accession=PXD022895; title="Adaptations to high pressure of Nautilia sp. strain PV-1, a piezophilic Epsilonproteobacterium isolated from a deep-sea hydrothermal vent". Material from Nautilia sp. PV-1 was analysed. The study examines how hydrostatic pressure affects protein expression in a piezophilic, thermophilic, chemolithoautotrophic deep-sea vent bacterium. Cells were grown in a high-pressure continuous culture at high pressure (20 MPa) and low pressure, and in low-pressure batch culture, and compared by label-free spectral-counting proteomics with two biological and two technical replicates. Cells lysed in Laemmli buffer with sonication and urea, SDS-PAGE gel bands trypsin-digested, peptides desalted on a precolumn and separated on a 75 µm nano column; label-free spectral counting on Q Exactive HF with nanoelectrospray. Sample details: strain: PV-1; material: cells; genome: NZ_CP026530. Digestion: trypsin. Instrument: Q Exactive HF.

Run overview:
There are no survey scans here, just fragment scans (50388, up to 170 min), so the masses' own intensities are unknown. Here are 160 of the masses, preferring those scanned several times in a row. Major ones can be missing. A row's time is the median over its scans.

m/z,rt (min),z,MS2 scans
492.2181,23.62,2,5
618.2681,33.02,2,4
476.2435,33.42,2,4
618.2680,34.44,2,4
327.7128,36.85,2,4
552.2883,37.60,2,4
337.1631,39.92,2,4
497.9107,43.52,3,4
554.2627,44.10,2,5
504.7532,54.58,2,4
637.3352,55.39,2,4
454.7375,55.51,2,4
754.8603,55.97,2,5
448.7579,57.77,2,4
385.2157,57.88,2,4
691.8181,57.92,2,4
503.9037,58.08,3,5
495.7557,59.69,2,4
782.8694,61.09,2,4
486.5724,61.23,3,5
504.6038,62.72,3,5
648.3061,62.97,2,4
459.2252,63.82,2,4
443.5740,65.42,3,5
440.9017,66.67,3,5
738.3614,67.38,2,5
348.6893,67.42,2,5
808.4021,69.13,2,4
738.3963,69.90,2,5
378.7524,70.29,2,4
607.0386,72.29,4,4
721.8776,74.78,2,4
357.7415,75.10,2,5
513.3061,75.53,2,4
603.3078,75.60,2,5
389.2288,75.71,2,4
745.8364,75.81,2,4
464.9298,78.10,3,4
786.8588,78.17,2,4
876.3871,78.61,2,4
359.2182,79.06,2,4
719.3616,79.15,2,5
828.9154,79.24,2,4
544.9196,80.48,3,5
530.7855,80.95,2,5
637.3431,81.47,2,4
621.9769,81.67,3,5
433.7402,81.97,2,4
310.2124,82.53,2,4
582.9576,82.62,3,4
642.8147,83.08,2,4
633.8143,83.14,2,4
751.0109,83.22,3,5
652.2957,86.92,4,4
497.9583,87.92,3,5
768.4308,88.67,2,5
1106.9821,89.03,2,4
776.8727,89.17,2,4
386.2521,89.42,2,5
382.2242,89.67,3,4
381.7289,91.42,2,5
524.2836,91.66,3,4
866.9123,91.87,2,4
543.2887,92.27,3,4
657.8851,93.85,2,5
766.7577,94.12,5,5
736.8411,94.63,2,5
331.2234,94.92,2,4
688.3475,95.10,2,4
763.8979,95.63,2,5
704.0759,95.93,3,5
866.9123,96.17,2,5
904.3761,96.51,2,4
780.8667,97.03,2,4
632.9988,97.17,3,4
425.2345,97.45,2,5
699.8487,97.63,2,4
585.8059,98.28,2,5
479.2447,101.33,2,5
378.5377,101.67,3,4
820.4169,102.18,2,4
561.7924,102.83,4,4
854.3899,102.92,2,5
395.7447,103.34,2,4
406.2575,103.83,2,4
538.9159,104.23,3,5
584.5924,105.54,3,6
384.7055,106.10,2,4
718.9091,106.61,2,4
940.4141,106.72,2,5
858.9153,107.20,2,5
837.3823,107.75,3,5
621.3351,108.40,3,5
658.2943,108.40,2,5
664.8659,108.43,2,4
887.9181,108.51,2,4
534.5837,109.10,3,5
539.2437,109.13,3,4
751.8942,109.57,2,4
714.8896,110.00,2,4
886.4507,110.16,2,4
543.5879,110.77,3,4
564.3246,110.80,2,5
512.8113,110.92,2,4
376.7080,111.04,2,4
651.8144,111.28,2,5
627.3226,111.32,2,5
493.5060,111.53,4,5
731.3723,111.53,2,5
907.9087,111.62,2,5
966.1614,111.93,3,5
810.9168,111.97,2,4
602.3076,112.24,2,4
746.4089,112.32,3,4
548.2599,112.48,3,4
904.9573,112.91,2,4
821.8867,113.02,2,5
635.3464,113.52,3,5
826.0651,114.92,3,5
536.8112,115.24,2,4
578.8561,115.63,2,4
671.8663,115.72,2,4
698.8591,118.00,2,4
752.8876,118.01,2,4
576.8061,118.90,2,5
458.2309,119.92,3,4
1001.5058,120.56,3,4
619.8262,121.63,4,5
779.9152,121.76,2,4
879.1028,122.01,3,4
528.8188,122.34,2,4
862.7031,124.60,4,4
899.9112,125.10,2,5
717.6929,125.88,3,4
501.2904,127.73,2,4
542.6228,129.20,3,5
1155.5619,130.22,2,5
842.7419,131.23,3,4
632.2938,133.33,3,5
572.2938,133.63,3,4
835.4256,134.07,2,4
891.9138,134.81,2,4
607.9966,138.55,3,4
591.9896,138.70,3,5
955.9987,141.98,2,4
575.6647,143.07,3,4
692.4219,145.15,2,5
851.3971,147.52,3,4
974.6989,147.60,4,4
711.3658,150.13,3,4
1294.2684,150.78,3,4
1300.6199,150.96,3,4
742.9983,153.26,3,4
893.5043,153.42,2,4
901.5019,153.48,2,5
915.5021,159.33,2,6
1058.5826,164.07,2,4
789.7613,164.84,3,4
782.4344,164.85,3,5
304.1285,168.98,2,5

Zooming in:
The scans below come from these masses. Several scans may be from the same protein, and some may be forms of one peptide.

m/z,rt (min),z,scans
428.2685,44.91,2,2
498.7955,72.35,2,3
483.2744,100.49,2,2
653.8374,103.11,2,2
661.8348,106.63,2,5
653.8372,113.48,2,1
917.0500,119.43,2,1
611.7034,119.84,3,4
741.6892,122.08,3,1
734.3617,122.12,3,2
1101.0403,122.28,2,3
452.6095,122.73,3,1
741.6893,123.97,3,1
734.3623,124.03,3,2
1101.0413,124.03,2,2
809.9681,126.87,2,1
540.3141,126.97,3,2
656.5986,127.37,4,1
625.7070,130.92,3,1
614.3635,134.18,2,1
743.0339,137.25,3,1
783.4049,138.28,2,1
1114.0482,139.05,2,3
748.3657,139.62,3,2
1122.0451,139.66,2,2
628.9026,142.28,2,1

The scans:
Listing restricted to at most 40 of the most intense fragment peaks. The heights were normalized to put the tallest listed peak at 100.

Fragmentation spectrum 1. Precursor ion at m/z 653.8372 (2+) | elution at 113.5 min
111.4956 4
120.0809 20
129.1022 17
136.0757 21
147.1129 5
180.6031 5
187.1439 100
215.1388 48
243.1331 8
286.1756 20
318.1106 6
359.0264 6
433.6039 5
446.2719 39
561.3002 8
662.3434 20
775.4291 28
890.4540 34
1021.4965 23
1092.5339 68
Fragment assignments: 446.2719 y4; 561.3002 y5; 662.3434 y6; 775.4291 y7; 890.4540 y8; 1021.4965 y9; 1092.5339 y10; 215.1388 b2; 286.1756 b3; 187.1439 a2; 318.1106 int(AMD)
Putative peptide: TIAMDLTDGLTR
Match confidence: very strong, 99%
Source protein: ATP synthase subunit beta (atpD, B9L7Y7, Nautilia profundicola)

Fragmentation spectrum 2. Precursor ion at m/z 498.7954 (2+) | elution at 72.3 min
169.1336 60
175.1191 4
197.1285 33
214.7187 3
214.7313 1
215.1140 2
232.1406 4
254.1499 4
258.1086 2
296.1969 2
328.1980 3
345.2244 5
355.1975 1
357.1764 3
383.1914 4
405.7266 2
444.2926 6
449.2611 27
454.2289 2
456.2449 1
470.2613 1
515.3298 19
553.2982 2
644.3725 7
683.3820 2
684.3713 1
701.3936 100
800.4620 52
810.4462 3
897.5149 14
Fragment assignments: 175.1191 y1; 232.1406 y2; 345.2244 y3; 444.2926 y4; 515.3298 y5; 644.3725 y6; 701.3936 y7; 800.4620 y8; 897.5149 y9; 449.2611 y9 2+; 197.1285 b2; 296.1969 b3; 553.2982 b6; 215.1140 y2-NH3; 328.1980 y3-NH3; 683.3820 y7-H2O; 684.3713 y7-NH3; 169.1336 a2; 254.1499 int(PVG); 258.1086 int(GEA); 357.1764 int(VGEA); 383.1914 int(PVGE); 454.2289 int(PVGEA)
Putative peptide: VPVGEAVLGR
Match confidence: very strong, 99%
Source protein: ATP synthase subunit beta (atpD, B9L7Y7, Nautilia profundicola)

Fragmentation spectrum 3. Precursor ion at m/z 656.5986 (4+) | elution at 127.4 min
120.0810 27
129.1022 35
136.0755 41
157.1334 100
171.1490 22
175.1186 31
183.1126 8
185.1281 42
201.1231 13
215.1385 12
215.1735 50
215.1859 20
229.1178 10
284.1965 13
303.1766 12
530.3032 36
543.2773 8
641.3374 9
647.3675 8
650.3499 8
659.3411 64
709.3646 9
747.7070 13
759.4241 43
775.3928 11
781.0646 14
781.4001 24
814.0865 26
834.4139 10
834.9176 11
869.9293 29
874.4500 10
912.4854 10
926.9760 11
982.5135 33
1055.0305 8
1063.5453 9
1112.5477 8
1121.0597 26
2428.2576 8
Fragment assignments: 175.1186 y1; 303.1766 y2; 530.3032 y4; 659.3411 y5; 759.4241 y12 2+; 874.4500 y14 2+; 1063.5453 y17 2+; 709.3646 y17 3+; 1121.0597 y18 2+; 747.7070 y18 3+; 185.1281 b2; 284.1965 b3; 834.4139 b14 2+; 869.9293 b15 2+; 641.3374 y5-H2O; 1055.0305 y17-NH3 2+; 1112.5477 y18-NH3 2+; 157.1334 a2; 201.1231 int(DL-CO); 229.1178 int(DL); 136.0755 imm. Y; 834.9176 b14 2+ 13C
Putative peptide: AIVVDYSKN[+0.9840]DLREYALIENIQR
Match confidence: strong, 95%
Source protein: Stage 0 sporulation protein j (NAMH_0316, B9L7Y1, Nautilia profundicola)

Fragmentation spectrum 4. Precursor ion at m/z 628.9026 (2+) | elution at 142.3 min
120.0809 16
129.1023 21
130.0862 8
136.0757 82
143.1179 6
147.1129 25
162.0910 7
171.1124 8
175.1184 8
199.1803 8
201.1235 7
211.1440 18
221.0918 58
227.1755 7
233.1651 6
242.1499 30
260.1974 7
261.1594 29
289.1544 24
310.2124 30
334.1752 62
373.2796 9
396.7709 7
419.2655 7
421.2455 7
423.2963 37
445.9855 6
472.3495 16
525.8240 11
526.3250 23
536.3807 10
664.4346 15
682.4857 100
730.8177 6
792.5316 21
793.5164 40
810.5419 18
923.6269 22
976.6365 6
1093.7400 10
Fragment assignments: 147.1129 y1; 260.1974 y2; 373.2796 y3; 472.3495 y4; 682.4857 y6; 810.5419 y7; 923.6269 y8; 1093.7400 y10; 221.0918 b2; 334.1752 b3; 129.1023 y1-H2O; 130.0862 y1-NH3; 793.5164 y7-NH3; 143.1179 int(GL-CO); 171.1124 int(GL); 199.1803 int(LL-CO); 211.1440 int(PI); 227.1755 int(LL); 242.1499 int(LQ); 310.2124 int(PIV); 423.2963 int(PIVL); 536.3807 int(PIVLI); 136.0757 imm. Y
Putative peptide: YGLLQPIVLIK
Match confidence: very strong, 99%
Source protein: Stage 0 sporulation protein j (NAMH_0316, B9L7Y1, Nautilia profundicola)

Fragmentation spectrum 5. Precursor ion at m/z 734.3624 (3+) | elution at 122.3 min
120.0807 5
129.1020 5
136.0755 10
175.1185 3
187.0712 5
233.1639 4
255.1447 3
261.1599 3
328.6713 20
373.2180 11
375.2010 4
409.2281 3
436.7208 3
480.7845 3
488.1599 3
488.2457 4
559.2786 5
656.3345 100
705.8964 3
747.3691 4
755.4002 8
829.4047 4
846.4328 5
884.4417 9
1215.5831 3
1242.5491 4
Fragment assignments: 175.1185 y1; 373.2180 y3; 488.2457 y4; 559.2786 y5; 656.3345 y6; 328.6713 y6 2+; 755.4002 y7; 884.4417 y8; 1242.5491 y12; 261.1599 b2; 375.2010 b3; 747.3691 b7; 846.4328 b8; 255.1447 y2-NH3; 829.4047 b8-NH3; 233.1639 a2; 187.0712 int(GE); 120.0807 imm. F
Putative peptide: IFNVTGDVIDGGEEVPADTPR
Match confidence: very strong, 99%
Source protein: ATP synthase subunit beta (atpD, B9L7Y7, Nautilia profundicola)

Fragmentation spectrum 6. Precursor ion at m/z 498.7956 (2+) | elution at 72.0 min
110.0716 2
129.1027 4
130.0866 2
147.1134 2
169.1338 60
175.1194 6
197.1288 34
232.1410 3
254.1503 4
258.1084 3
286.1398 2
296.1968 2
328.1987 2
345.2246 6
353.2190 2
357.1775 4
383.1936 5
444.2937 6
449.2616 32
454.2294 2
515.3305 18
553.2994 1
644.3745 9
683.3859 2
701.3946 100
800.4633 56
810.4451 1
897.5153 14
The same precursor as scan 2 and at about the same time. The peaks in common include that scan's y3, y4, y5, y6, y7, y8, y9 and y9 2+.
Fragment assignments: 175.1194 y1; 232.1410 y2; 345.2246 y3; 444.2937 y4; 515.3305 y5; 644.3745 y6; 701.3946 y7; 800.4633 y8; 897.5153 y9; 449.2616 y9 2+; 197.1288 b2; 296.1968 b3; 353.2190 b4; 553.2994 b6; 328.1987 y3-NH3; 683.3859 y7-H2O; 169.1338 a2; 254.1503 int(PVG); 258.1084 int(GEA); 286.1398 int(VGE); 357.1775 int(VGEA); 383.1936 int(PVGE); 454.2294 int(PVGEA)
Putative peptide: VPVGEAVLGR
Match confidence: very strong, 99%
Source protein: ATP synthase subunit beta (atpD, B9L7Y7, Nautilia profundicola)

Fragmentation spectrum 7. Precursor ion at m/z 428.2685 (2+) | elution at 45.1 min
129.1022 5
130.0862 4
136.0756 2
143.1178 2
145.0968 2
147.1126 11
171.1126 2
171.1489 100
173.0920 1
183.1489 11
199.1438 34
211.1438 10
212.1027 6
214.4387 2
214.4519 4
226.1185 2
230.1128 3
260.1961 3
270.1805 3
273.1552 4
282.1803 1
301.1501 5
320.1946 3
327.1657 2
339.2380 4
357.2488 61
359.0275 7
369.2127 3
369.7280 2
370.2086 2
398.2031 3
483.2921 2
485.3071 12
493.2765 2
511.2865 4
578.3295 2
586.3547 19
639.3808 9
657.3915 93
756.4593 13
Fragment assignments: 147.1126 y1; 260.1961 y2; 357.2488 y3; 485.3071 y5; 586.3547 y6; 657.3915 y7; 756.4593 y8; 199.1438 b2; 270.1805 b3; 129.1022 y1-H2O; 130.0862 y1-NH3; 339.2380 y3-H2O; 639.3808 y7-H2O; 320.1946 y7-H2O 2+; 369.7280 y8-H2O 2+; 578.3295 b7-H2O; 171.1489 a2; 143.1178 int(VA-CO); 145.0968 int(AT-CO); 171.1126 int(VA); 173.0920 int(AT); 183.1489 int(PI-CO); 211.1438 int(PI); 212.1027 int(ATG-H2O); 226.1185 int(GAP); 230.1128 int(ATG); 282.1803 int(API); 301.1501 int(ATGA); 327.1657 int(TGAP)
Putative peptide: VVATGAPIK
Match confidence: very strong, 99%
Source protein: ATP synthase subunit beta (atpD, B9L7Y7, Nautilia profundicola)

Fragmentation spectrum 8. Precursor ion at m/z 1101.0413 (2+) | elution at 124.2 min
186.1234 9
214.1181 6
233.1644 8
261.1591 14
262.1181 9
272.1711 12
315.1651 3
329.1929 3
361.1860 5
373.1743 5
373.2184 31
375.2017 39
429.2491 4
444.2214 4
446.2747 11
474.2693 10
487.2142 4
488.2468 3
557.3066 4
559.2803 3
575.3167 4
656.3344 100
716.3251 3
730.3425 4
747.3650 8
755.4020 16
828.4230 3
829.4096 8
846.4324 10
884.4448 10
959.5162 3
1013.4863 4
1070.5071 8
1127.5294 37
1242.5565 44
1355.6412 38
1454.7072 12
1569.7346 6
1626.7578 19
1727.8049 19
The same neutral mass as scan 5, at another charge, but 2 min later. The peaks in common include scan 5's b8, y3, y4, y5, y6, y7, y8 and y12.
Fragment assignments: 272.1711 y2; 373.2184 y3; 488.2468 y4; 559.2803 y5; 656.3344 y6; 755.4020 y7; 884.4448 y8; 1013.4863 y9; 1070.5071 y10; 1127.5294 y11; 1242.5565 y12; 1355.6412 y13; 1454.7072 y14; 1569.7346 y15; 1626.7578 y16; 1727.8049 y17; 261.1591 b2; 375.2017 b3; 474.2693 b4; 575.3167 b5; 747.3650 b7; 846.4324 b8; 959.5162 b9; 557.3066 b5-H2O; 730.3425 b7-NH3; 828.4230 b8-H2O; 829.4096 b8-NH3; 233.1644 a2; 446.2747 a4; 186.1234 int(NV-CO); 214.1181 int(NV); 262.1181 int(FN); 315.1651 int(NVT); 361.1860 int(FNV)
Putative peptide: IFNVTGDVIDGGEEVPADTPR
Match confidence: very strong, 99%
Source protein: ATP synthase subunit beta (atpD, B9L7Y7, Nautilia profundicola)

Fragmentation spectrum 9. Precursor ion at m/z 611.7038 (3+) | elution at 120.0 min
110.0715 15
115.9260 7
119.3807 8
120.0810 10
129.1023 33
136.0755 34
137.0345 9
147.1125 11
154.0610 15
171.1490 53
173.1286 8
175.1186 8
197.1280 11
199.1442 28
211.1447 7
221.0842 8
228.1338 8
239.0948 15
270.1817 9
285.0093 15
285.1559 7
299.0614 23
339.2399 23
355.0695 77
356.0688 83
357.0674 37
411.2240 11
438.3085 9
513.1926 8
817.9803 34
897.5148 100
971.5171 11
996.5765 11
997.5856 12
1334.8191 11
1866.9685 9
Compared with scan 7, the neutral mass is about 977.57 Da heavier. The peaks in common include scan 7's b2 and b3. Moved by the same mass: scan 7's y3 to 1334.8191 (y13 here).
Fragment assignments: 175.1186 y1; 897.5148 y9; 996.5765 y10; 1334.8191 y13; 817.9803 y17 2+; 199.1442 b2; 270.1817 b3; 171.1490 a2; 339.2399 int(PIK); 438.3085 int(PIKV); 997.5856 y10 13C
Putative peptide: VVATGAPIKVPVGEAVLGR
Match confidence: strong, 90%
Source protein: ATP synthase subunit beta (atpD, B9L7Y7, Nautilia profundicola)

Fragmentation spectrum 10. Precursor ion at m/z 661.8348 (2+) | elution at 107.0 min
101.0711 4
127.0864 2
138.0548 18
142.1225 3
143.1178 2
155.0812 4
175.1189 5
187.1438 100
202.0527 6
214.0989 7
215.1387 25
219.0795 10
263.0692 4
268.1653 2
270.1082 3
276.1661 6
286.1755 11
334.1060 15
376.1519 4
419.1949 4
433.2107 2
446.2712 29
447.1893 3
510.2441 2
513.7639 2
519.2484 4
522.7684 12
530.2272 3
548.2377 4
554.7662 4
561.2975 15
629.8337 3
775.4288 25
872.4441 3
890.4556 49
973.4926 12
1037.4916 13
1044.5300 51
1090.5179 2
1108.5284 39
Relative to scan 1, this peptide measures about 16.00 Da heavier. Recurring here: scan 1's b2, b3, y4, y5, y7 and y8. Shifted by that mass: that scan's y9 to 1037.4916, y10 to 1108.5284.
Fragment assignments: 175.1189 y1; 276.1661 y2; 446.2712 y4; 561.2975 y5; 775.4288 y7; 890.4556 y8; 1037.4916 y9; 519.2484 y9 2+; 1108.5284 y10; 554.7662 y10 2+; 215.1387 b2; 286.1755 b3; 433.2107 b4; 548.2377 b5; 872.4441 y8-H2O; 973.4926 y9-CH4SO; 510.2441 y9-H2O 2+; 1044.5300 y10-CH4SO; 1090.5179 y10-H2O; 522.7684 y10-CH4SO 2+; 268.1653 b3-H2O; 530.2272 b5-H2O; 187.1438 a2; 629.8337 precursor-CH4SO 2+; 219.0795 int(AM[+15.9949]); 263.0692 int(M[+15.9949]D); 334.1060 int(AM[+15.9949]D); 376.1519 int(M[+15.9949]DL); 447.1893 int(IAM[+15.9949]D)
Putative peptide: TIAM[+15.9949]DLTDGLTR
Match confidence: very strong, 99%
Source protein: ATP synthase subunit beta (atpD, B9L7Y7, Nautilia profundicola)

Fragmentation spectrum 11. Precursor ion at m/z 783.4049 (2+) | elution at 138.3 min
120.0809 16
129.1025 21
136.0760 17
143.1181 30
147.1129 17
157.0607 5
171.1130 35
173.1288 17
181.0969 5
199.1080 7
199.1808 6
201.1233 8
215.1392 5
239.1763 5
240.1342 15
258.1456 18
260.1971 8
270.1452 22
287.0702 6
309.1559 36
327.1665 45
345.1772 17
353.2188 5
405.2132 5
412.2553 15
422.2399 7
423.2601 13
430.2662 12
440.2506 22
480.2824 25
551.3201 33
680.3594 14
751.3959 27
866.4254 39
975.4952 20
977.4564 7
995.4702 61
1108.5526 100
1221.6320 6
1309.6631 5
Fragment assignments: 147.1129 y1; 260.1971 y2; 423.2601 y3; 480.2824 y4; 551.3201 y5; 680.3594 y6; 751.3959 y7; 866.4254 y8; 995.4702 y9; 1108.5526 y10; 1221.6320 y11; 171.1130 b2; 258.1456 b3; 345.1772 b4; 129.1025 y1-H2O; 977.4564 y9-H2O; 240.1342 b3-H2O; 327.1665 b4-H2O; 440.2506 b5-H2O; 143.1181 a2; 173.1288 int(LS-CO); 201.1233 int(LS); 405.2132 int(AGYL); 136.0760 imm. Y
Putative peptide: GLSSILEDAEAGYLK
Match confidence: very strong, 99%
Source protein: Stage 0 sporulation protein j (NAMH_0316, B9L7Y1, Nautilia profundicola)

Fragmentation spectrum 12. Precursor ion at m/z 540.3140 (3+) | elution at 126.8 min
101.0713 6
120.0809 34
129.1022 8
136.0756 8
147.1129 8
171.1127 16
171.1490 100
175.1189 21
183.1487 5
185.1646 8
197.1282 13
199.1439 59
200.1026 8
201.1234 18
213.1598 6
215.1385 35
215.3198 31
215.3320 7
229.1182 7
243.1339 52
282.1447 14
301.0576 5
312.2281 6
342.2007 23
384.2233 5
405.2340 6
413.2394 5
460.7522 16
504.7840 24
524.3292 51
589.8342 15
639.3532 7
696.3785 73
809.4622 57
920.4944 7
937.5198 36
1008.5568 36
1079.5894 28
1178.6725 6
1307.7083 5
Fragment assignments: 175.1189 y1; 524.3292 y4; 639.3532 y5; 696.3785 y6; 809.4622 y7; 405.2340 y7 2+; 937.5198 y8; 1008.5568 y9; 504.7840 y9 2+; 1079.5894 y10; 1178.6725 y11; 589.8342 y11 2+; 1307.7083 y12; 199.1439 b2; 312.2281 b3; 920.4944 y8-NH3; 460.7522 y8-NH3 2+; 171.1490 a2; 171.1127 int(VA); 185.1646 int(VL-CO); 200.1026 int(AQ); 201.1234 int(EV-CO); 213.1598 int(VL); 215.1385 int(LE-CO); 229.1182 int(EV); 243.1339 int(LE); 342.2007 int(VLE); 384.2233 int(AAQI); 413.2394 int(LEVA); 101.0713 imm. Q
Putative peptide: VVLEVAAQIGDHIVR
Match confidence: very strong, 99%
Source protein: ATP synthase subunit beta (atpD, B9L7Y7, Nautilia profundicola)

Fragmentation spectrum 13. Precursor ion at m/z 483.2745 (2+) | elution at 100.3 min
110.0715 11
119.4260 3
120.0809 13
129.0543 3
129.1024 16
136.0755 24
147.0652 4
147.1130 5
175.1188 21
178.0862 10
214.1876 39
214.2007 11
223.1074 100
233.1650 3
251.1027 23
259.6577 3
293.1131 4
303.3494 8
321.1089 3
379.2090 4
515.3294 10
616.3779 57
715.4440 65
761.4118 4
Fragment assignments: 175.1188 y1; 515.3294 y4; 616.3779 y5; 715.4440 y6; 251.1027 b2; 223.1074 a2; 136.0755 imm. Y
Putative peptide: SYVTNLLR
Match confidence: strong, 95%
Source protein: Stage 0 sporulation protein j (NAMH_0316, B9L7Y1, Nautilia profundicola)

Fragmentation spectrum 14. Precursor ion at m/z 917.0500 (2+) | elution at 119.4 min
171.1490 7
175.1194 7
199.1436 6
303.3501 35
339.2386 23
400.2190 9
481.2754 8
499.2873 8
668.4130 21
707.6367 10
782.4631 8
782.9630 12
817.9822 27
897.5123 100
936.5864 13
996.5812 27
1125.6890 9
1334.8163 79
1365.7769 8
Same neutral mass as scan 9, in a different charge state. Recurring here: scan 9's b2, y1, y9, y10, y13 and y17 2+.
Fragment assignments: 175.1194 y1; 897.5123 y9; 996.5812 y10; 1334.8163 y13; 782.4631 y16 2+; 817.9822 y17 2+; 199.1436 b2; 499.2873 b6; 936.5864 b10; 481.2754 b6-H2O; 171.1490 a2; 339.2386 int(PIK); 782.9630 y16 2+ 13C
Putative peptide: VVATGAPIKVPVGEAVLGR
Match confidence: strong, 90%
Source protein: ATP synthase subunit beta (atpD, B9L7Y7, Nautilia profundicola)

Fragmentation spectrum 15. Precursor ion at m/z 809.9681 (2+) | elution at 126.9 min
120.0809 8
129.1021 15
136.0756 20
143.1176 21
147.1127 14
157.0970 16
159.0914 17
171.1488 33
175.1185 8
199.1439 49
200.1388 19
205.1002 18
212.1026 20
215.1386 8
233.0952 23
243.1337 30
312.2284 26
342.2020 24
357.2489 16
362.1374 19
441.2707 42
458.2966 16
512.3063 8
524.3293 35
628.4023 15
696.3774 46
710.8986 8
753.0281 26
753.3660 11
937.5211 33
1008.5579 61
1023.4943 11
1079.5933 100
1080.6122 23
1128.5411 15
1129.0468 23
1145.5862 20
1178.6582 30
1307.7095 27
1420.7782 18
Same neutral mass as scan 12, at another charge and at about the same time. The peaks in common include scan 12's y1, y4, y6, y8, y9, y10, y11 and y12.
Fragment assignments: 175.1185 y1; 524.3293 y4; 696.3774 y6; 937.5211 y8; 1008.5579 y9; 1079.5933 y10; 1178.6582 y11; 1307.7095 y12; 1420.7782 y13; 710.8986 y13 2+; 199.1439 b2; 312.2284 b3; 441.2707 b4; 171.1488 a2; 215.1386 int(LE-CO); 243.1337 int(LE); 342.2020 int(VLE)
Putative peptide: VVLEVAAQIGDHIVR
Match confidence: very strong, 99%
Source protein: ATP synthase subunit beta (atpD, B9L7Y7, Nautilia profundicola)

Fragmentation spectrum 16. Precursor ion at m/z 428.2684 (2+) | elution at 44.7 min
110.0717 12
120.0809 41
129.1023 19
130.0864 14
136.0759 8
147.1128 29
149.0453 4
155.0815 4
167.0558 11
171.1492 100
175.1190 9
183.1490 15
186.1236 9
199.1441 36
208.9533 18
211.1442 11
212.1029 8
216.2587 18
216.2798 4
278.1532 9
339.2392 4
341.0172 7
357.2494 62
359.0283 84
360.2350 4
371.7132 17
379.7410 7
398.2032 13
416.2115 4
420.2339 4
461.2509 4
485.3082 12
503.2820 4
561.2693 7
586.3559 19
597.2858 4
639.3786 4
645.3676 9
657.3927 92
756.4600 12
Same precursor as scan 7 and at about the same time. The peaks in common include scan 7's b2, y1, y3, y5, y6, y7 and y8.
Fragment assignments: 147.1128 y1; 357.2494 y3; 485.3082 y5; 586.3559 y6; 657.3927 y7; 756.4600 y8; 199.1441 b2; 129.1023 y1-H2O; 130.0864 y1-NH3; 339.2392 y3-H2O; 639.3786 y7-H2O; 171.1492 a2; 183.1490 int(PI-CO); 211.1442 int(PI)
Putative peptide: VVATGAPIK
Match confidence: very strong, 99%
Source protein: ATP synthase subunit beta (atpD, B9L7Y7, Nautilia profundicola)

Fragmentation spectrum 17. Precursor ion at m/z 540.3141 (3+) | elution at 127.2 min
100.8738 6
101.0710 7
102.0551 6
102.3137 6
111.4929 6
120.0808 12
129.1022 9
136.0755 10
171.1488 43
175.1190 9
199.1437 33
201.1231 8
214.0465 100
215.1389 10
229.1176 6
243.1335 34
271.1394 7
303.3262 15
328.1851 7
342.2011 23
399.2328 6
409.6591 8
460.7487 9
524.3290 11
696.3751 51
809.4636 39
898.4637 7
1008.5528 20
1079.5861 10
The same precursor as scan 12 and at about the same time. Recurring here: that scan's b2, y1, y4, y6, y7, y9 and y10.
Fragment assignments: 175.1190 y1; 524.3290 y4; 696.3751 y6; 809.4636 y7; 1008.5528 y9; 1079.5861 y10; 199.1437 b2; 460.7487 y8-NH3 2+; 171.1488 a2; 201.1231 int(EV-CO); 215.1389 int(LE-CO); 229.1176 int(EV); 243.1335 int(LE); 271.1394 int(AAQ); 342.2011 int(VLE); 101.0710 imm. Q; 102.0551 imm. E
Putative peptide: VVLEVAAQIGDHIVR
Match confidence: very strong, 99%
Source protein: ATP synthase subunit beta (atpD, B9L7Y7, Nautilia profundicola)

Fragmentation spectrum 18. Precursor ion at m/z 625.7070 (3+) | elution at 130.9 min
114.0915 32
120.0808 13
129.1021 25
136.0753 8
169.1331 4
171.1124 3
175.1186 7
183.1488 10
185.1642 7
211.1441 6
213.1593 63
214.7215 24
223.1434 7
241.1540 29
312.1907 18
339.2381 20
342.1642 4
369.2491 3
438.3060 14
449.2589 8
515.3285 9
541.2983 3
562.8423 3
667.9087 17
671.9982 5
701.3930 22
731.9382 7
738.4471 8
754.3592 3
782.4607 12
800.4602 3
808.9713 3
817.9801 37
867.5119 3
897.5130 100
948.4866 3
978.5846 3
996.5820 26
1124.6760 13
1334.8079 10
Against scan 9, this peptide measures about 42.01 Da heavier. The peaks in common include that scan's y1, y9, y10, y13 and y17 2+. Moved by the same mass: scan 9's b2 to 241.1540, b3 to 312.1907.
Fragment assignments: 175.1186 y1; 515.3285 y5; 701.3930 y7; 800.4602 y8; 897.5130 y9; 449.2589 y9 2+; 996.5820 y10; 1124.6760 y11; 562.8423 y11 2+; 1334.8079 y13; 667.9087 y13 2+; 731.9382 y15 2+; 782.4607 y16 2+; 817.9801 y17 2+; 867.5119 y18 2+; 241.1540 b2; 312.1907 b3; 541.2983 b6; 808.9713 y17-H2O 2+; 223.1434 b2-H2O; 114.0915 a1; 213.1593 a2; 171.1124 int(VA); 183.1488 int(PI-CO); 211.1441 int(PI); 339.2381 int(PIK); 438.3060 int(PIKV)
Putative peptide: [+42.0106]-VVATGAPIKVPVGEAVLGR
Match confidence: moderate, 75%
Source protein: ATP synthase subunit beta (atpD, B9L7Y7, Nautilia profundicola), if the peptide is right

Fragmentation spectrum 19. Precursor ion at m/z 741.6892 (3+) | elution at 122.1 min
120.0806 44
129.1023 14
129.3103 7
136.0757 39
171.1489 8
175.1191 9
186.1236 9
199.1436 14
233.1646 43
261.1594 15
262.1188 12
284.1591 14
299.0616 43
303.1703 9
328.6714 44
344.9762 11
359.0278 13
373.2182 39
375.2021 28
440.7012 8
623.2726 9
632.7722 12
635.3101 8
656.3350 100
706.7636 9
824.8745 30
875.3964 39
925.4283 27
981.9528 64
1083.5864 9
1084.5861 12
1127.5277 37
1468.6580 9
Compared with scan 8, this peptide measures about 21.98 Da heavier. The peaks in common include scan 8's b2, b3, y3, y6 and y11.
Fragment assignments: 175.1191 y1; 373.2182 y3; 656.3350 y6; 328.6714 y6 2+; 1127.5277 y11; 632.7722 y12 2+; 824.8745 y16 2+; 875.3964 y17 2+; 981.9528 y19 2+; 261.1594 b2; 375.2021 b3; 1468.6580 b14; 233.1646 a2; 262.1188 int(FN); 120.0806 imm. F
Putative peptide: IFNVTGDVIDGGEEVPADTPR, carrying a sodium ion in place of a proton (+21.982 Da) at an undetermined site
Match confidence: strong, 90%
Source protein: ATP synthase subunit beta (atpD, B9L7Y7, Nautilia profundicola)

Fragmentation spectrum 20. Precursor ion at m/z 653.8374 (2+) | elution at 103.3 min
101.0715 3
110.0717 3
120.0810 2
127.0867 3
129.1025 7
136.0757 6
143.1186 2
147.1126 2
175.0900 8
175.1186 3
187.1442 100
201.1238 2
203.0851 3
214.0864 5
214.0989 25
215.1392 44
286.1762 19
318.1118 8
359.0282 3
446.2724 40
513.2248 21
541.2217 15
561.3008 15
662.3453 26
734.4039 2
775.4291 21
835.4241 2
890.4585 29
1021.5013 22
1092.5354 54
Same precursor as scan 1, but 10 min earlier. The peaks in common include scan 1's b3, y4, y5, y6, y7, y8, y9 and y10.
Fragment assignments: 175.1186 y1; 446.2724 y4; 561.3008 y5; 662.3453 y6; 775.4291 y7; 890.4585 y8; 1021.5013 y9; 1092.5354 y10; 215.1392 b2; 286.1762 b3; 187.1442 a2; 175.0900 int(AM-CO); 203.0851 int(AM); 318.1118 int(AMD)
Putative peptide: TIAMDLTDGLTR
Match confidence: very strong, 99%
Source protein: ATP synthase subunit beta (atpD, B9L7Y7, Nautilia profundicola)

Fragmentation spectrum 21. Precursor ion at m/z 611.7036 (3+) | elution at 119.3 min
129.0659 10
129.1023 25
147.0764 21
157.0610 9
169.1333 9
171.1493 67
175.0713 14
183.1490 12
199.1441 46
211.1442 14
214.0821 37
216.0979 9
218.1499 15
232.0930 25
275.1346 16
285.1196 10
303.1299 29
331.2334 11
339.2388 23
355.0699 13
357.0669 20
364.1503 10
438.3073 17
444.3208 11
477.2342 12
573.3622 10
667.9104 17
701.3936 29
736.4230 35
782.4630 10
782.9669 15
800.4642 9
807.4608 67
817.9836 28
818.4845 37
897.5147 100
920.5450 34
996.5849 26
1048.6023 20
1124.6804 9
Same precursor as scan 9. The peaks in common include that scan's b2, y9, y10 and y17 2+.
Fragment assignments: 701.3936 y7; 800.4642 y8; 897.5147 y9; 996.5849 y10; 1124.6804 y11; 667.9104 y13 2+; 782.4630 y16 2+; 817.9836 y17 2+; 199.1441 b2; 736.4230 b16-NH3 2+; 171.1493 a2; 129.0659 int(GA); 183.1490 int(PI-CO); 211.1442 int(PI); 339.2388 int(PIK); 438.3073 int(PIKV); 782.9669 y16 2+ 13C; 818.4845 y17 2+ 13C
Putative peptide: VVATGAPIKVPVGEAVLGR
Match confidence: strong, 90%
Source protein: ATP synthase subunit beta (atpD, B9L7Y7, Nautilia profundicola)
Further peaks fit a co-eluting peptide: SSGALAYELLAK (2+), giving 175.0713 b2; 218.1499 y2; 232.0930 b3; 303.1299 b4; 331.2334 y3; 444.3208 y4; 573.3622 y5; 807.4608 y7; 920.5450 y8; 1048.6023 y10

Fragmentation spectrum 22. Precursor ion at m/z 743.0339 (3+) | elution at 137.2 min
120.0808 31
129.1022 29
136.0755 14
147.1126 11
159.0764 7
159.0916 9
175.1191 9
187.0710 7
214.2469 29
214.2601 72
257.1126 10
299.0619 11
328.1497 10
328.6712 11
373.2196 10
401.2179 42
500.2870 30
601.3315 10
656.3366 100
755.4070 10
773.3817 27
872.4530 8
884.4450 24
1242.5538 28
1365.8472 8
Compared with scan 8, this peptide measures about 26.01 Da heavier. Recurring here: that scan's y3, y6, y7, y8 and y12. Shifted by that mass: that scan's b3 to 401.2179, b4 to 500.2870, b5 to 601.3315, b7 to 773.3817, b8 to 872.4530.
Fragment assignments: 175.1191 y1; 373.2196 y3; 656.3366 y6; 328.6712 y6 2+; 755.4070 y7; 884.4450 y8; 1242.5538 y12; 401.2179 b3; 500.2870 b4; 601.3315 b5; 773.3817 b7; 872.4530 b8; 159.0764 int(TG); 187.0710 int(GE); 120.0808 imm. F
Putative peptide: [+26.0157]-IFNVTGDVIDGGEEVPADTPR
Match confidence: strong, 90%
Source protein: ATP synthase subunit beta (atpD, B9L7Y7, Nautilia profundicola)

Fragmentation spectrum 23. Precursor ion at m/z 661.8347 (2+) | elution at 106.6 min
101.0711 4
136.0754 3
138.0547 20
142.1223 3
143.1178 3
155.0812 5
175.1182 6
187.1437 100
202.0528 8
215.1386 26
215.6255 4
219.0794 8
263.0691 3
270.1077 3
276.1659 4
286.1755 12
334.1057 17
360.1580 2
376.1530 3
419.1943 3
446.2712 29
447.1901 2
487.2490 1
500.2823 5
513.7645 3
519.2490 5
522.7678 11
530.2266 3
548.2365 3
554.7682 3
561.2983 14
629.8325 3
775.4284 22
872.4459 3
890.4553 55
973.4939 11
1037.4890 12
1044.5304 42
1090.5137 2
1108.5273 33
Same precursor as scan 10 and at about the same time. Shared peaks include that scan's y4, y5, y7, y8, y9, y9 2+, y10 and y10 2+.
Fragment assignments: 175.1182 y1; 276.1659 y2; 446.2712 y4; 561.2983 y5; 775.4284 y7; 890.4553 y8; 1037.4890 y9; 519.2490 y9 2+; 1108.5273 y10; 554.7682 y10 2+; 215.1386 b2; 286.1755 b3; 548.2365 b5; 872.4459 y8-H2O; 973.4939 y9-CH4SO; 487.2490 y9-CH4SO 2+; 1044.5304 y10-CH4SO; 1090.5137 y10-H2O; 522.7678 y10-CH4SO 2+; 530.2266 b5-H2O; 187.1437 a2; 629.8325 precursor-CH4SO 2+; 219.0794 int(AM[+15.9949]); 263.0691 int(M[+15.9949]D); 334.1057 int(AM[+15.9949]D); 376.1530 int(M[+15.9949]DL); 447.1901 int(IAM[+15.9949]D)
Putative peptide: TIAM[+15.9949]DLTDGLTR
Match confidence: very strong, 99%
Source protein: ATP synthase subunit beta (atpD, B9L7Y7, Nautilia profundicola)

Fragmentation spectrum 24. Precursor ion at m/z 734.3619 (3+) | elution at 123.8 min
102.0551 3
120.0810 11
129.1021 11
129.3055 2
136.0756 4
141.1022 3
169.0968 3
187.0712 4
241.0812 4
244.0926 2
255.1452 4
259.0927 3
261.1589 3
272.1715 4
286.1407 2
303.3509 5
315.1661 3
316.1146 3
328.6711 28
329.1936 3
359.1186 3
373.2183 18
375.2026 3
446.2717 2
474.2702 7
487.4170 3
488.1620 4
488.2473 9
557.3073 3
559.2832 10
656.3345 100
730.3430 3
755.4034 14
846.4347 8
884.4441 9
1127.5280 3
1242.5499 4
The same precursor as scan 5, but 2 min later. Shared peaks include that scan's y3, y4, y5, y6, y6 2+, y7, y8 and y12.
Fragment assignments: 272.1715 y2; 373.2183 y3; 488.2473 y4; 559.2832 y5; 656.3345 y6; 328.6711 y6 2+; 755.4034 y7; 884.4441 y8; 1127.5280 y11; 1242.5499 y12; 261.1589 b2; 375.2026 b3; 474.2702 b4; 846.4347 b8; 255.1452 y2-NH3; 557.3073 b5-H2O; 730.3430 b7-NH3; 446.2717 a4; 141.1022 int(PA-CO); 169.0968 int(PA); 187.0712 int(GE); 241.0812 int(EE-H2O); 244.0926 int(GGE); 259.0927 int(EE); 286.1407 int(IDG); 315.1661 int(NVT); 316.1146 int(GEE); 359.1186 int(DGGE); 102.0551 imm. E; 120.0810 imm. F
Putative peptide: IFNVTGDVIDGGEEVPADTPR
Match confidence: very strong, 99%
Source protein: ATP synthase subunit beta (atpD, B9L7Y7, Nautilia profundicola)

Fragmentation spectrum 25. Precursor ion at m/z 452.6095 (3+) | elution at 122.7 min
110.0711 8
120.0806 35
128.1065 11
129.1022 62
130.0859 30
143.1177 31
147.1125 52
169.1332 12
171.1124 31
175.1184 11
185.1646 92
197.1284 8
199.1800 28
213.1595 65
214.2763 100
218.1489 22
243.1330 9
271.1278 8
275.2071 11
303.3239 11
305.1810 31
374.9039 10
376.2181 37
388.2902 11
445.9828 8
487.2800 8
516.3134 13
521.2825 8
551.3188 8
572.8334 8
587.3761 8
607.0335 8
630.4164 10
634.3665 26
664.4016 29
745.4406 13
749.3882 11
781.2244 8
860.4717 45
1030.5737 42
Fragment assignments: 147.1125 y1; 275.2071 y2; 388.2902 y3; 630.4164 y5; 745.4406 y6; 860.4717 y7; 487.2800 y8 2+; 1030.5737 y9; 213.1595 b2; 129.1022 y1-H2O; 130.0859 y1-NH3; 185.1646 a2
Putative peptide: VLIGLDDELLKK
Match confidence: very strong, 99%
Source protein: Stage 0 sporulation protein j (NAMH_0316, B9L7Y1, Nautilia profundicola)

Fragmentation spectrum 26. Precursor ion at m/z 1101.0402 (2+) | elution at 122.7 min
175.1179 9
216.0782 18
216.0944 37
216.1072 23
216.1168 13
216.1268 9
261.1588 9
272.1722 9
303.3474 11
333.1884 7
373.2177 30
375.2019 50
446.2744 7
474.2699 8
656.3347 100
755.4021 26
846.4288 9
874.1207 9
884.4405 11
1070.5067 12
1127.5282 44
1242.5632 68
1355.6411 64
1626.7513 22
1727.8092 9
The same neutral mass as scan 5, in a different charge state and at about the same time. The peaks in common include that scan's b3, b8, y1, y3, y6, y7, y8 and y12.
Fragment assignments: 175.1179 y1; 272.1722 y2; 373.2177 y3; 656.3347 y6; 755.4021 y7; 884.4405 y8; 1070.5067 y10; 1127.5282 y11; 1242.5632 y12; 1355.6411 y13; 1626.7513 y16; 1727.8092 y17; 261.1588 b2; 375.2019 b3; 474.2699 b4; 846.4288 b8; 446.2744 a4
Putative peptide: IFNVTGDVIDGGEEVPADTPR
Match confidence: very strong, 99%
Source protein: ATP synthase subunit beta (atpD, B9L7Y7, Nautilia profundicola)

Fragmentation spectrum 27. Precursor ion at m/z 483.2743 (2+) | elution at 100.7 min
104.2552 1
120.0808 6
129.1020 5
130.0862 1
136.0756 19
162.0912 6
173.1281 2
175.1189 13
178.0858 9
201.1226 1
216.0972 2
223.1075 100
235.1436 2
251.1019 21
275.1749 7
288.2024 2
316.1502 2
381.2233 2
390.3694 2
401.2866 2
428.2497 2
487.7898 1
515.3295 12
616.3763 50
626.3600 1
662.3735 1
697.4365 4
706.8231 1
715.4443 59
The same precursor as scan 13 and at about the same time. Shared peaks include scan 13's b2, y1, y4, y5 and y6.
Fragment assignments: 175.1189 y1; 288.2024 y2; 401.2866 y3; 515.3295 y4; 616.3763 y5; 715.4443 y6; 251.1019 b2; 697.4365 y6-H2O; 223.1075 a2; 173.1281 int(VT-CO); 201.1226 int(VT); 216.0972 int(TN); 428.2497 int(VTNL); 136.0756 imm. Y
Putative peptide: SYVTNLLR
Match confidence: very strong, 99%
Source protein: Stage 0 sporulation protein j (NAMH_0316, B9L7Y1, Nautilia profundicola)

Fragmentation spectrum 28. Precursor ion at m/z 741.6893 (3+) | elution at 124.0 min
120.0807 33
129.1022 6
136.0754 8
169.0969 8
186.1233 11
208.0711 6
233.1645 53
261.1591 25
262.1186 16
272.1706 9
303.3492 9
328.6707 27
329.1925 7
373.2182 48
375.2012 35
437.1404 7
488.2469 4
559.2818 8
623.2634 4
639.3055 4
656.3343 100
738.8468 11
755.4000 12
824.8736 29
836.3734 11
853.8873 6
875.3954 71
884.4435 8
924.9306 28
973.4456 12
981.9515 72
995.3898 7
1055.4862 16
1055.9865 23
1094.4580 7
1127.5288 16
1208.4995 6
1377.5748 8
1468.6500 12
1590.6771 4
Same precursor as scan 19, but 2 min later. The peaks in common include that scan's b14, y3, y6, y6 2+, y11, y16 2+, y17 2+ and y19 2+.
Fragment assignments: 272.1706 y2; 373.2182 y3; 488.2469 y4; 559.2818 y5; 656.3343 y6; 328.6707 y6 2+; 755.4000 y7; 884.4435 y8; 1127.5288 y11; 738.8468 y14 2+; 824.8736 y16 2+; 875.3954 y17 2+; 924.9306 y18 2+; 981.9515 y19 2+; 1055.4862 y20 2+; 261.1591 b2; 375.2012 b3; 1468.6500 b14; 639.3055 y6-NH3; 973.4456 y19-NH3 2+; 233.1645 a2; 169.0969 int(PA); 262.1186 int(FN); 120.0807 imm. F; 1055.9865 y20 2+ 13C
Putative peptide: IFNVTGDVIDGGEEVPADTPR with a sodium ion in place of a proton (+21.982 Da); the site is not settled
Match confidence: strong, 90%
Source protein: ATP synthase subunit beta (atpD, B9L7Y7, Nautilia profundicola)

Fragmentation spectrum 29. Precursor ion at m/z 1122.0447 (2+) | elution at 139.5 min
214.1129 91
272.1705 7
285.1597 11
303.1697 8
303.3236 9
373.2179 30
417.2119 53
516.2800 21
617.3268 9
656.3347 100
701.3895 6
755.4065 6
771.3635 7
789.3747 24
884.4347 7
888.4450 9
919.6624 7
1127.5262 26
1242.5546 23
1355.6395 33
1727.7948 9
Compared with scan 8, the neutral mass is about 42.01 Da heavier. Recurring here: scan 8's y2, y3, y6, y7, y11, y12, y13 and y17. Shifted by that mass: scan 8's b2 to 303.1697, b3 to 417.2119, b4 to 516.2800, b5 to 617.3268, b7 to 789.3747.
Fragment assignments: 272.1705 y2; 373.2179 y3; 656.3347 y6; 755.4065 y7; 1127.5262 y11; 1242.5546 y12; 1355.6395 y13; 1727.7948 y17; 303.1697 b2; 417.2119 b3; 516.2800 b4; 617.3268 b5; 789.3747 b7; 888.4450 b8; 285.1597 b2-H2O; 771.3635 b7-H2O
Putative peptide: [+42.0106]-IFNVTGDVIDGGEEVPADTPR
Match confidence: strong, 90%
Source protein: ATP synthase subunit beta (atpD, B9L7Y7, Nautilia profundicola)

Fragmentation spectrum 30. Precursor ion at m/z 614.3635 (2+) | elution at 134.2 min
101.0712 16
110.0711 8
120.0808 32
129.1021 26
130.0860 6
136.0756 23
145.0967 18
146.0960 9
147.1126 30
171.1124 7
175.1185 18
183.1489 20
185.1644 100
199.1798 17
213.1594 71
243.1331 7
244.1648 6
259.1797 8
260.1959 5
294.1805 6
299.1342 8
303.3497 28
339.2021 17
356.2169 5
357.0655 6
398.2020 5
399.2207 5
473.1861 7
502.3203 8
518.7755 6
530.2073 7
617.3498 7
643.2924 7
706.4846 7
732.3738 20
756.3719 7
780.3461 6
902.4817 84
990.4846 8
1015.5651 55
Against scan 25, the neutral mass is about 128.09 Da lighter. Recurring here: scan 25's b2 and y1. Moved by the same mass: that scan's y3 to 260.1959 (y2 here), y5 to 502.3203 (y4 here), y6 to 617.3498 (y5 here), y7 to 732.3738 (y6 here), y9 to 902.4817 (y8 here).
Fragment assignments: 147.1126 y1; 260.1959 y2; 502.3203 y4; 617.3498 y5; 732.3738 y6; 902.4817 y8; 1015.5651 y9; 213.1594 b2; 129.1021 y1-H2O; 130.0860 y1-NH3; 185.1644 a2; 171.1124 int(IG); 243.1331 int(EL); 356.2169 int(ELL); 399.2207 int(IGLD); 473.1861 int(LDDE)
Putative peptide: VLIGLDDELLK
Match confidence: very strong, 99%
Source protein: Stage 0 sporulation protein j (NAMH_0316, B9L7Y1, Nautilia profundicola)

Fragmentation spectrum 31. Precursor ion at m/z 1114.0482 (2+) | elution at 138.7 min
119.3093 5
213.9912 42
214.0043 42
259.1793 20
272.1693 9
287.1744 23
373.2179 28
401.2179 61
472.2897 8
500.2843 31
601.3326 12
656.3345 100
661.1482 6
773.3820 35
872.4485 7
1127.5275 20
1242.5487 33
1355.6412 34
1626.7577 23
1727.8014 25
Same neutral mass as scan 22, in a different charge state. The peaks in common include that scan's b3, b4, b5, b7, b8, y3, y6 and y12.
Fragment assignments: 272.1693 y2; 373.2179 y3; 656.3345 y6; 1127.5275 y11; 1242.5487 y12; 1355.6412 y13; 1626.7577 y16; 1727.8014 y17; 287.1744 b2; 401.2179 b3; 500.2843 b4; 601.3326 b5; 773.3820 b7; 872.4485 b8; 259.1793 a2; 472.2897 a4
Putative peptide: [+26.0157]-IFNVTGDVIDGGEEVPADTPR
Match confidence: strong, 90%
Source protein: ATP synthase subunit beta (atpD, B9L7Y7, Nautilia profundicola)

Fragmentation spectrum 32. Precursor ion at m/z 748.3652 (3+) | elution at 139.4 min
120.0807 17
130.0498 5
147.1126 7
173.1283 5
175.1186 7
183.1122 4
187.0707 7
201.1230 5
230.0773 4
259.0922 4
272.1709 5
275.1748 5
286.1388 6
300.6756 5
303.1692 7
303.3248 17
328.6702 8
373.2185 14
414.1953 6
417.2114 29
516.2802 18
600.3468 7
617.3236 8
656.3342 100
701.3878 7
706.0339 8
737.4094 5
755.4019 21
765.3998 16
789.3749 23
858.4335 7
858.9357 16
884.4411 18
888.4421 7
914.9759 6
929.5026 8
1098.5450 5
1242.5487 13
Same neutral mass as scan 29, at another charge and at about the same time. Shared peaks include scan 29's b5, b7, b8, y2, y3, y6, y7 and y12.
Fragment assignments: 175.1186 y1; 272.1709 y2; 373.2185 y3; 656.3342 y6; 328.6702 y6 2+; 755.4019 y7; 884.4411 y8; 1242.5487 y12; 303.1692 b2; 417.2114 b3; 516.2802 b4; 617.3236 b5; 789.3749 b7; 888.4421 b8; 1098.5450 b10-H2O; 275.1748 a2; 173.1283 int(VT-CO); 183.1122 int(VT-H2O); 187.0707 int(GE); 201.1230 int(VT); 230.0773 int(DGG); 259.0922 int(EE); 286.1388 int(IDG); 120.0807 imm. F
Putative peptide: [+42.0106]-IFNVTGDVIDGGEEVPADTPR
Match confidence: strong, 85%
Source protein: ATP synthase subunit beta (atpD, B9L7Y7, Nautilia profundicola)

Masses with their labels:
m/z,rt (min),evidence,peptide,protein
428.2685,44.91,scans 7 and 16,VVATGAPIK,atpD
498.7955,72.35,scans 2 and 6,VPVGEAVLGR,atpD
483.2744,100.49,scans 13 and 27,SYVTNLLR,Stage 0 sporulation protein j (B9L7Y1)
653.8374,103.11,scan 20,TIAMDLTDGLTR,atpD
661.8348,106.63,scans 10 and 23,TIAM[+15.9949]DLTDGLTR,atpD
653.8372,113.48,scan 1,TIAMDLTDGLTR,atpD
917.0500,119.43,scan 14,VVATGAPIKVPVGEAVLGR,atpD
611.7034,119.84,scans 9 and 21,VVATGAPIKVPVGEAVLGR,atpD
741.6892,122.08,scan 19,"IFNVTGDVIDGGEEVPADTPR plus a sodium ion in place of a proton (+21.982 Da), site not determined",atpD
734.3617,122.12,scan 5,IFNVTGDVIDGGEEVPADTPR,atpD
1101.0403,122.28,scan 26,IFNVTGDVIDGGEEVPADTPR,atpD
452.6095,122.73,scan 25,VLIGLDDELLKK,Stage 0 sporulation protein j (B9L7Y1)
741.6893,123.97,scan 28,IFNVTGDVIDGGEEVPADTPR with a sodium ion in place of a proton (+21.982 Da) (unlocalised),atpD
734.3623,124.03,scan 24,IFNVTGDVIDGGEEVPADTPR,atpD
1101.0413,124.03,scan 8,IFNVTGDVIDGGEEVPADTPR,atpD
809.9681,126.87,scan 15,VVLEVAAQIGDHIVR,atpD
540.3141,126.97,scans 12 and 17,VVLEVAAQIGDHIVR,atpD
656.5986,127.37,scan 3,AIVVDYSKN[+0.9840]DLREYALIENIQR,Stage 0 sporulation protein j (B9L7Y1)
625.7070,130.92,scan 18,[+42.0106]-VVATGAPIKVPVGEAVLGR (uncertain),"atpD, if the peptide is right"
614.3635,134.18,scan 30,VLIGLDDELLK,Stage 0 sporulation protein j (B9L7Y1)
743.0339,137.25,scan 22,[+26.0157]-IFNVTGDVIDGGEEVPADTPR,atpD
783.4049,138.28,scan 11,GLSSILEDAEAGYLK,Stage 0 sporulation protein j (B9L7Y1)
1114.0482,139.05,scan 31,[+26.0157]-IFNVTGDVIDGGEEVPADTPR,atpD
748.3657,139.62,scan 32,[+42.0106]-IFNVTGDVIDGGEEVPADTPR,atpD
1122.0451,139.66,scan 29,[+42.0106]-IFNVTGDVIDGGEEVPADTPR,atpD
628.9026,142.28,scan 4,YGLLQPIVLIK,Stage 0 sporulation protein j (B9L7Y1)

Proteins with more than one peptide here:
- Scans 1, 2, 5, 6, 7, 8, 9, 10, 12, 14, 15, 16, 17, 19, 20, 21, 22, 23, 24, 26, 28, 29, 31 and 32: 6 peptides of ATP synthase subunit beta (atpD, B9L7Y7, Nautilia profundicola). These scans cover residues 41-67 and 71-110 of its 468 residues. Scan 18 may belong here too.
- Scans 3, 4, 11, 13, 25, 27 and 30: 6 peptides of Stage 0 sporulation protein j (NAMH_0316, B9L7Y1, Nautilia profundicola). These scans cover residues 7-21, 62-72, 99-120, 155-162 and 186-197 of its 277 residues.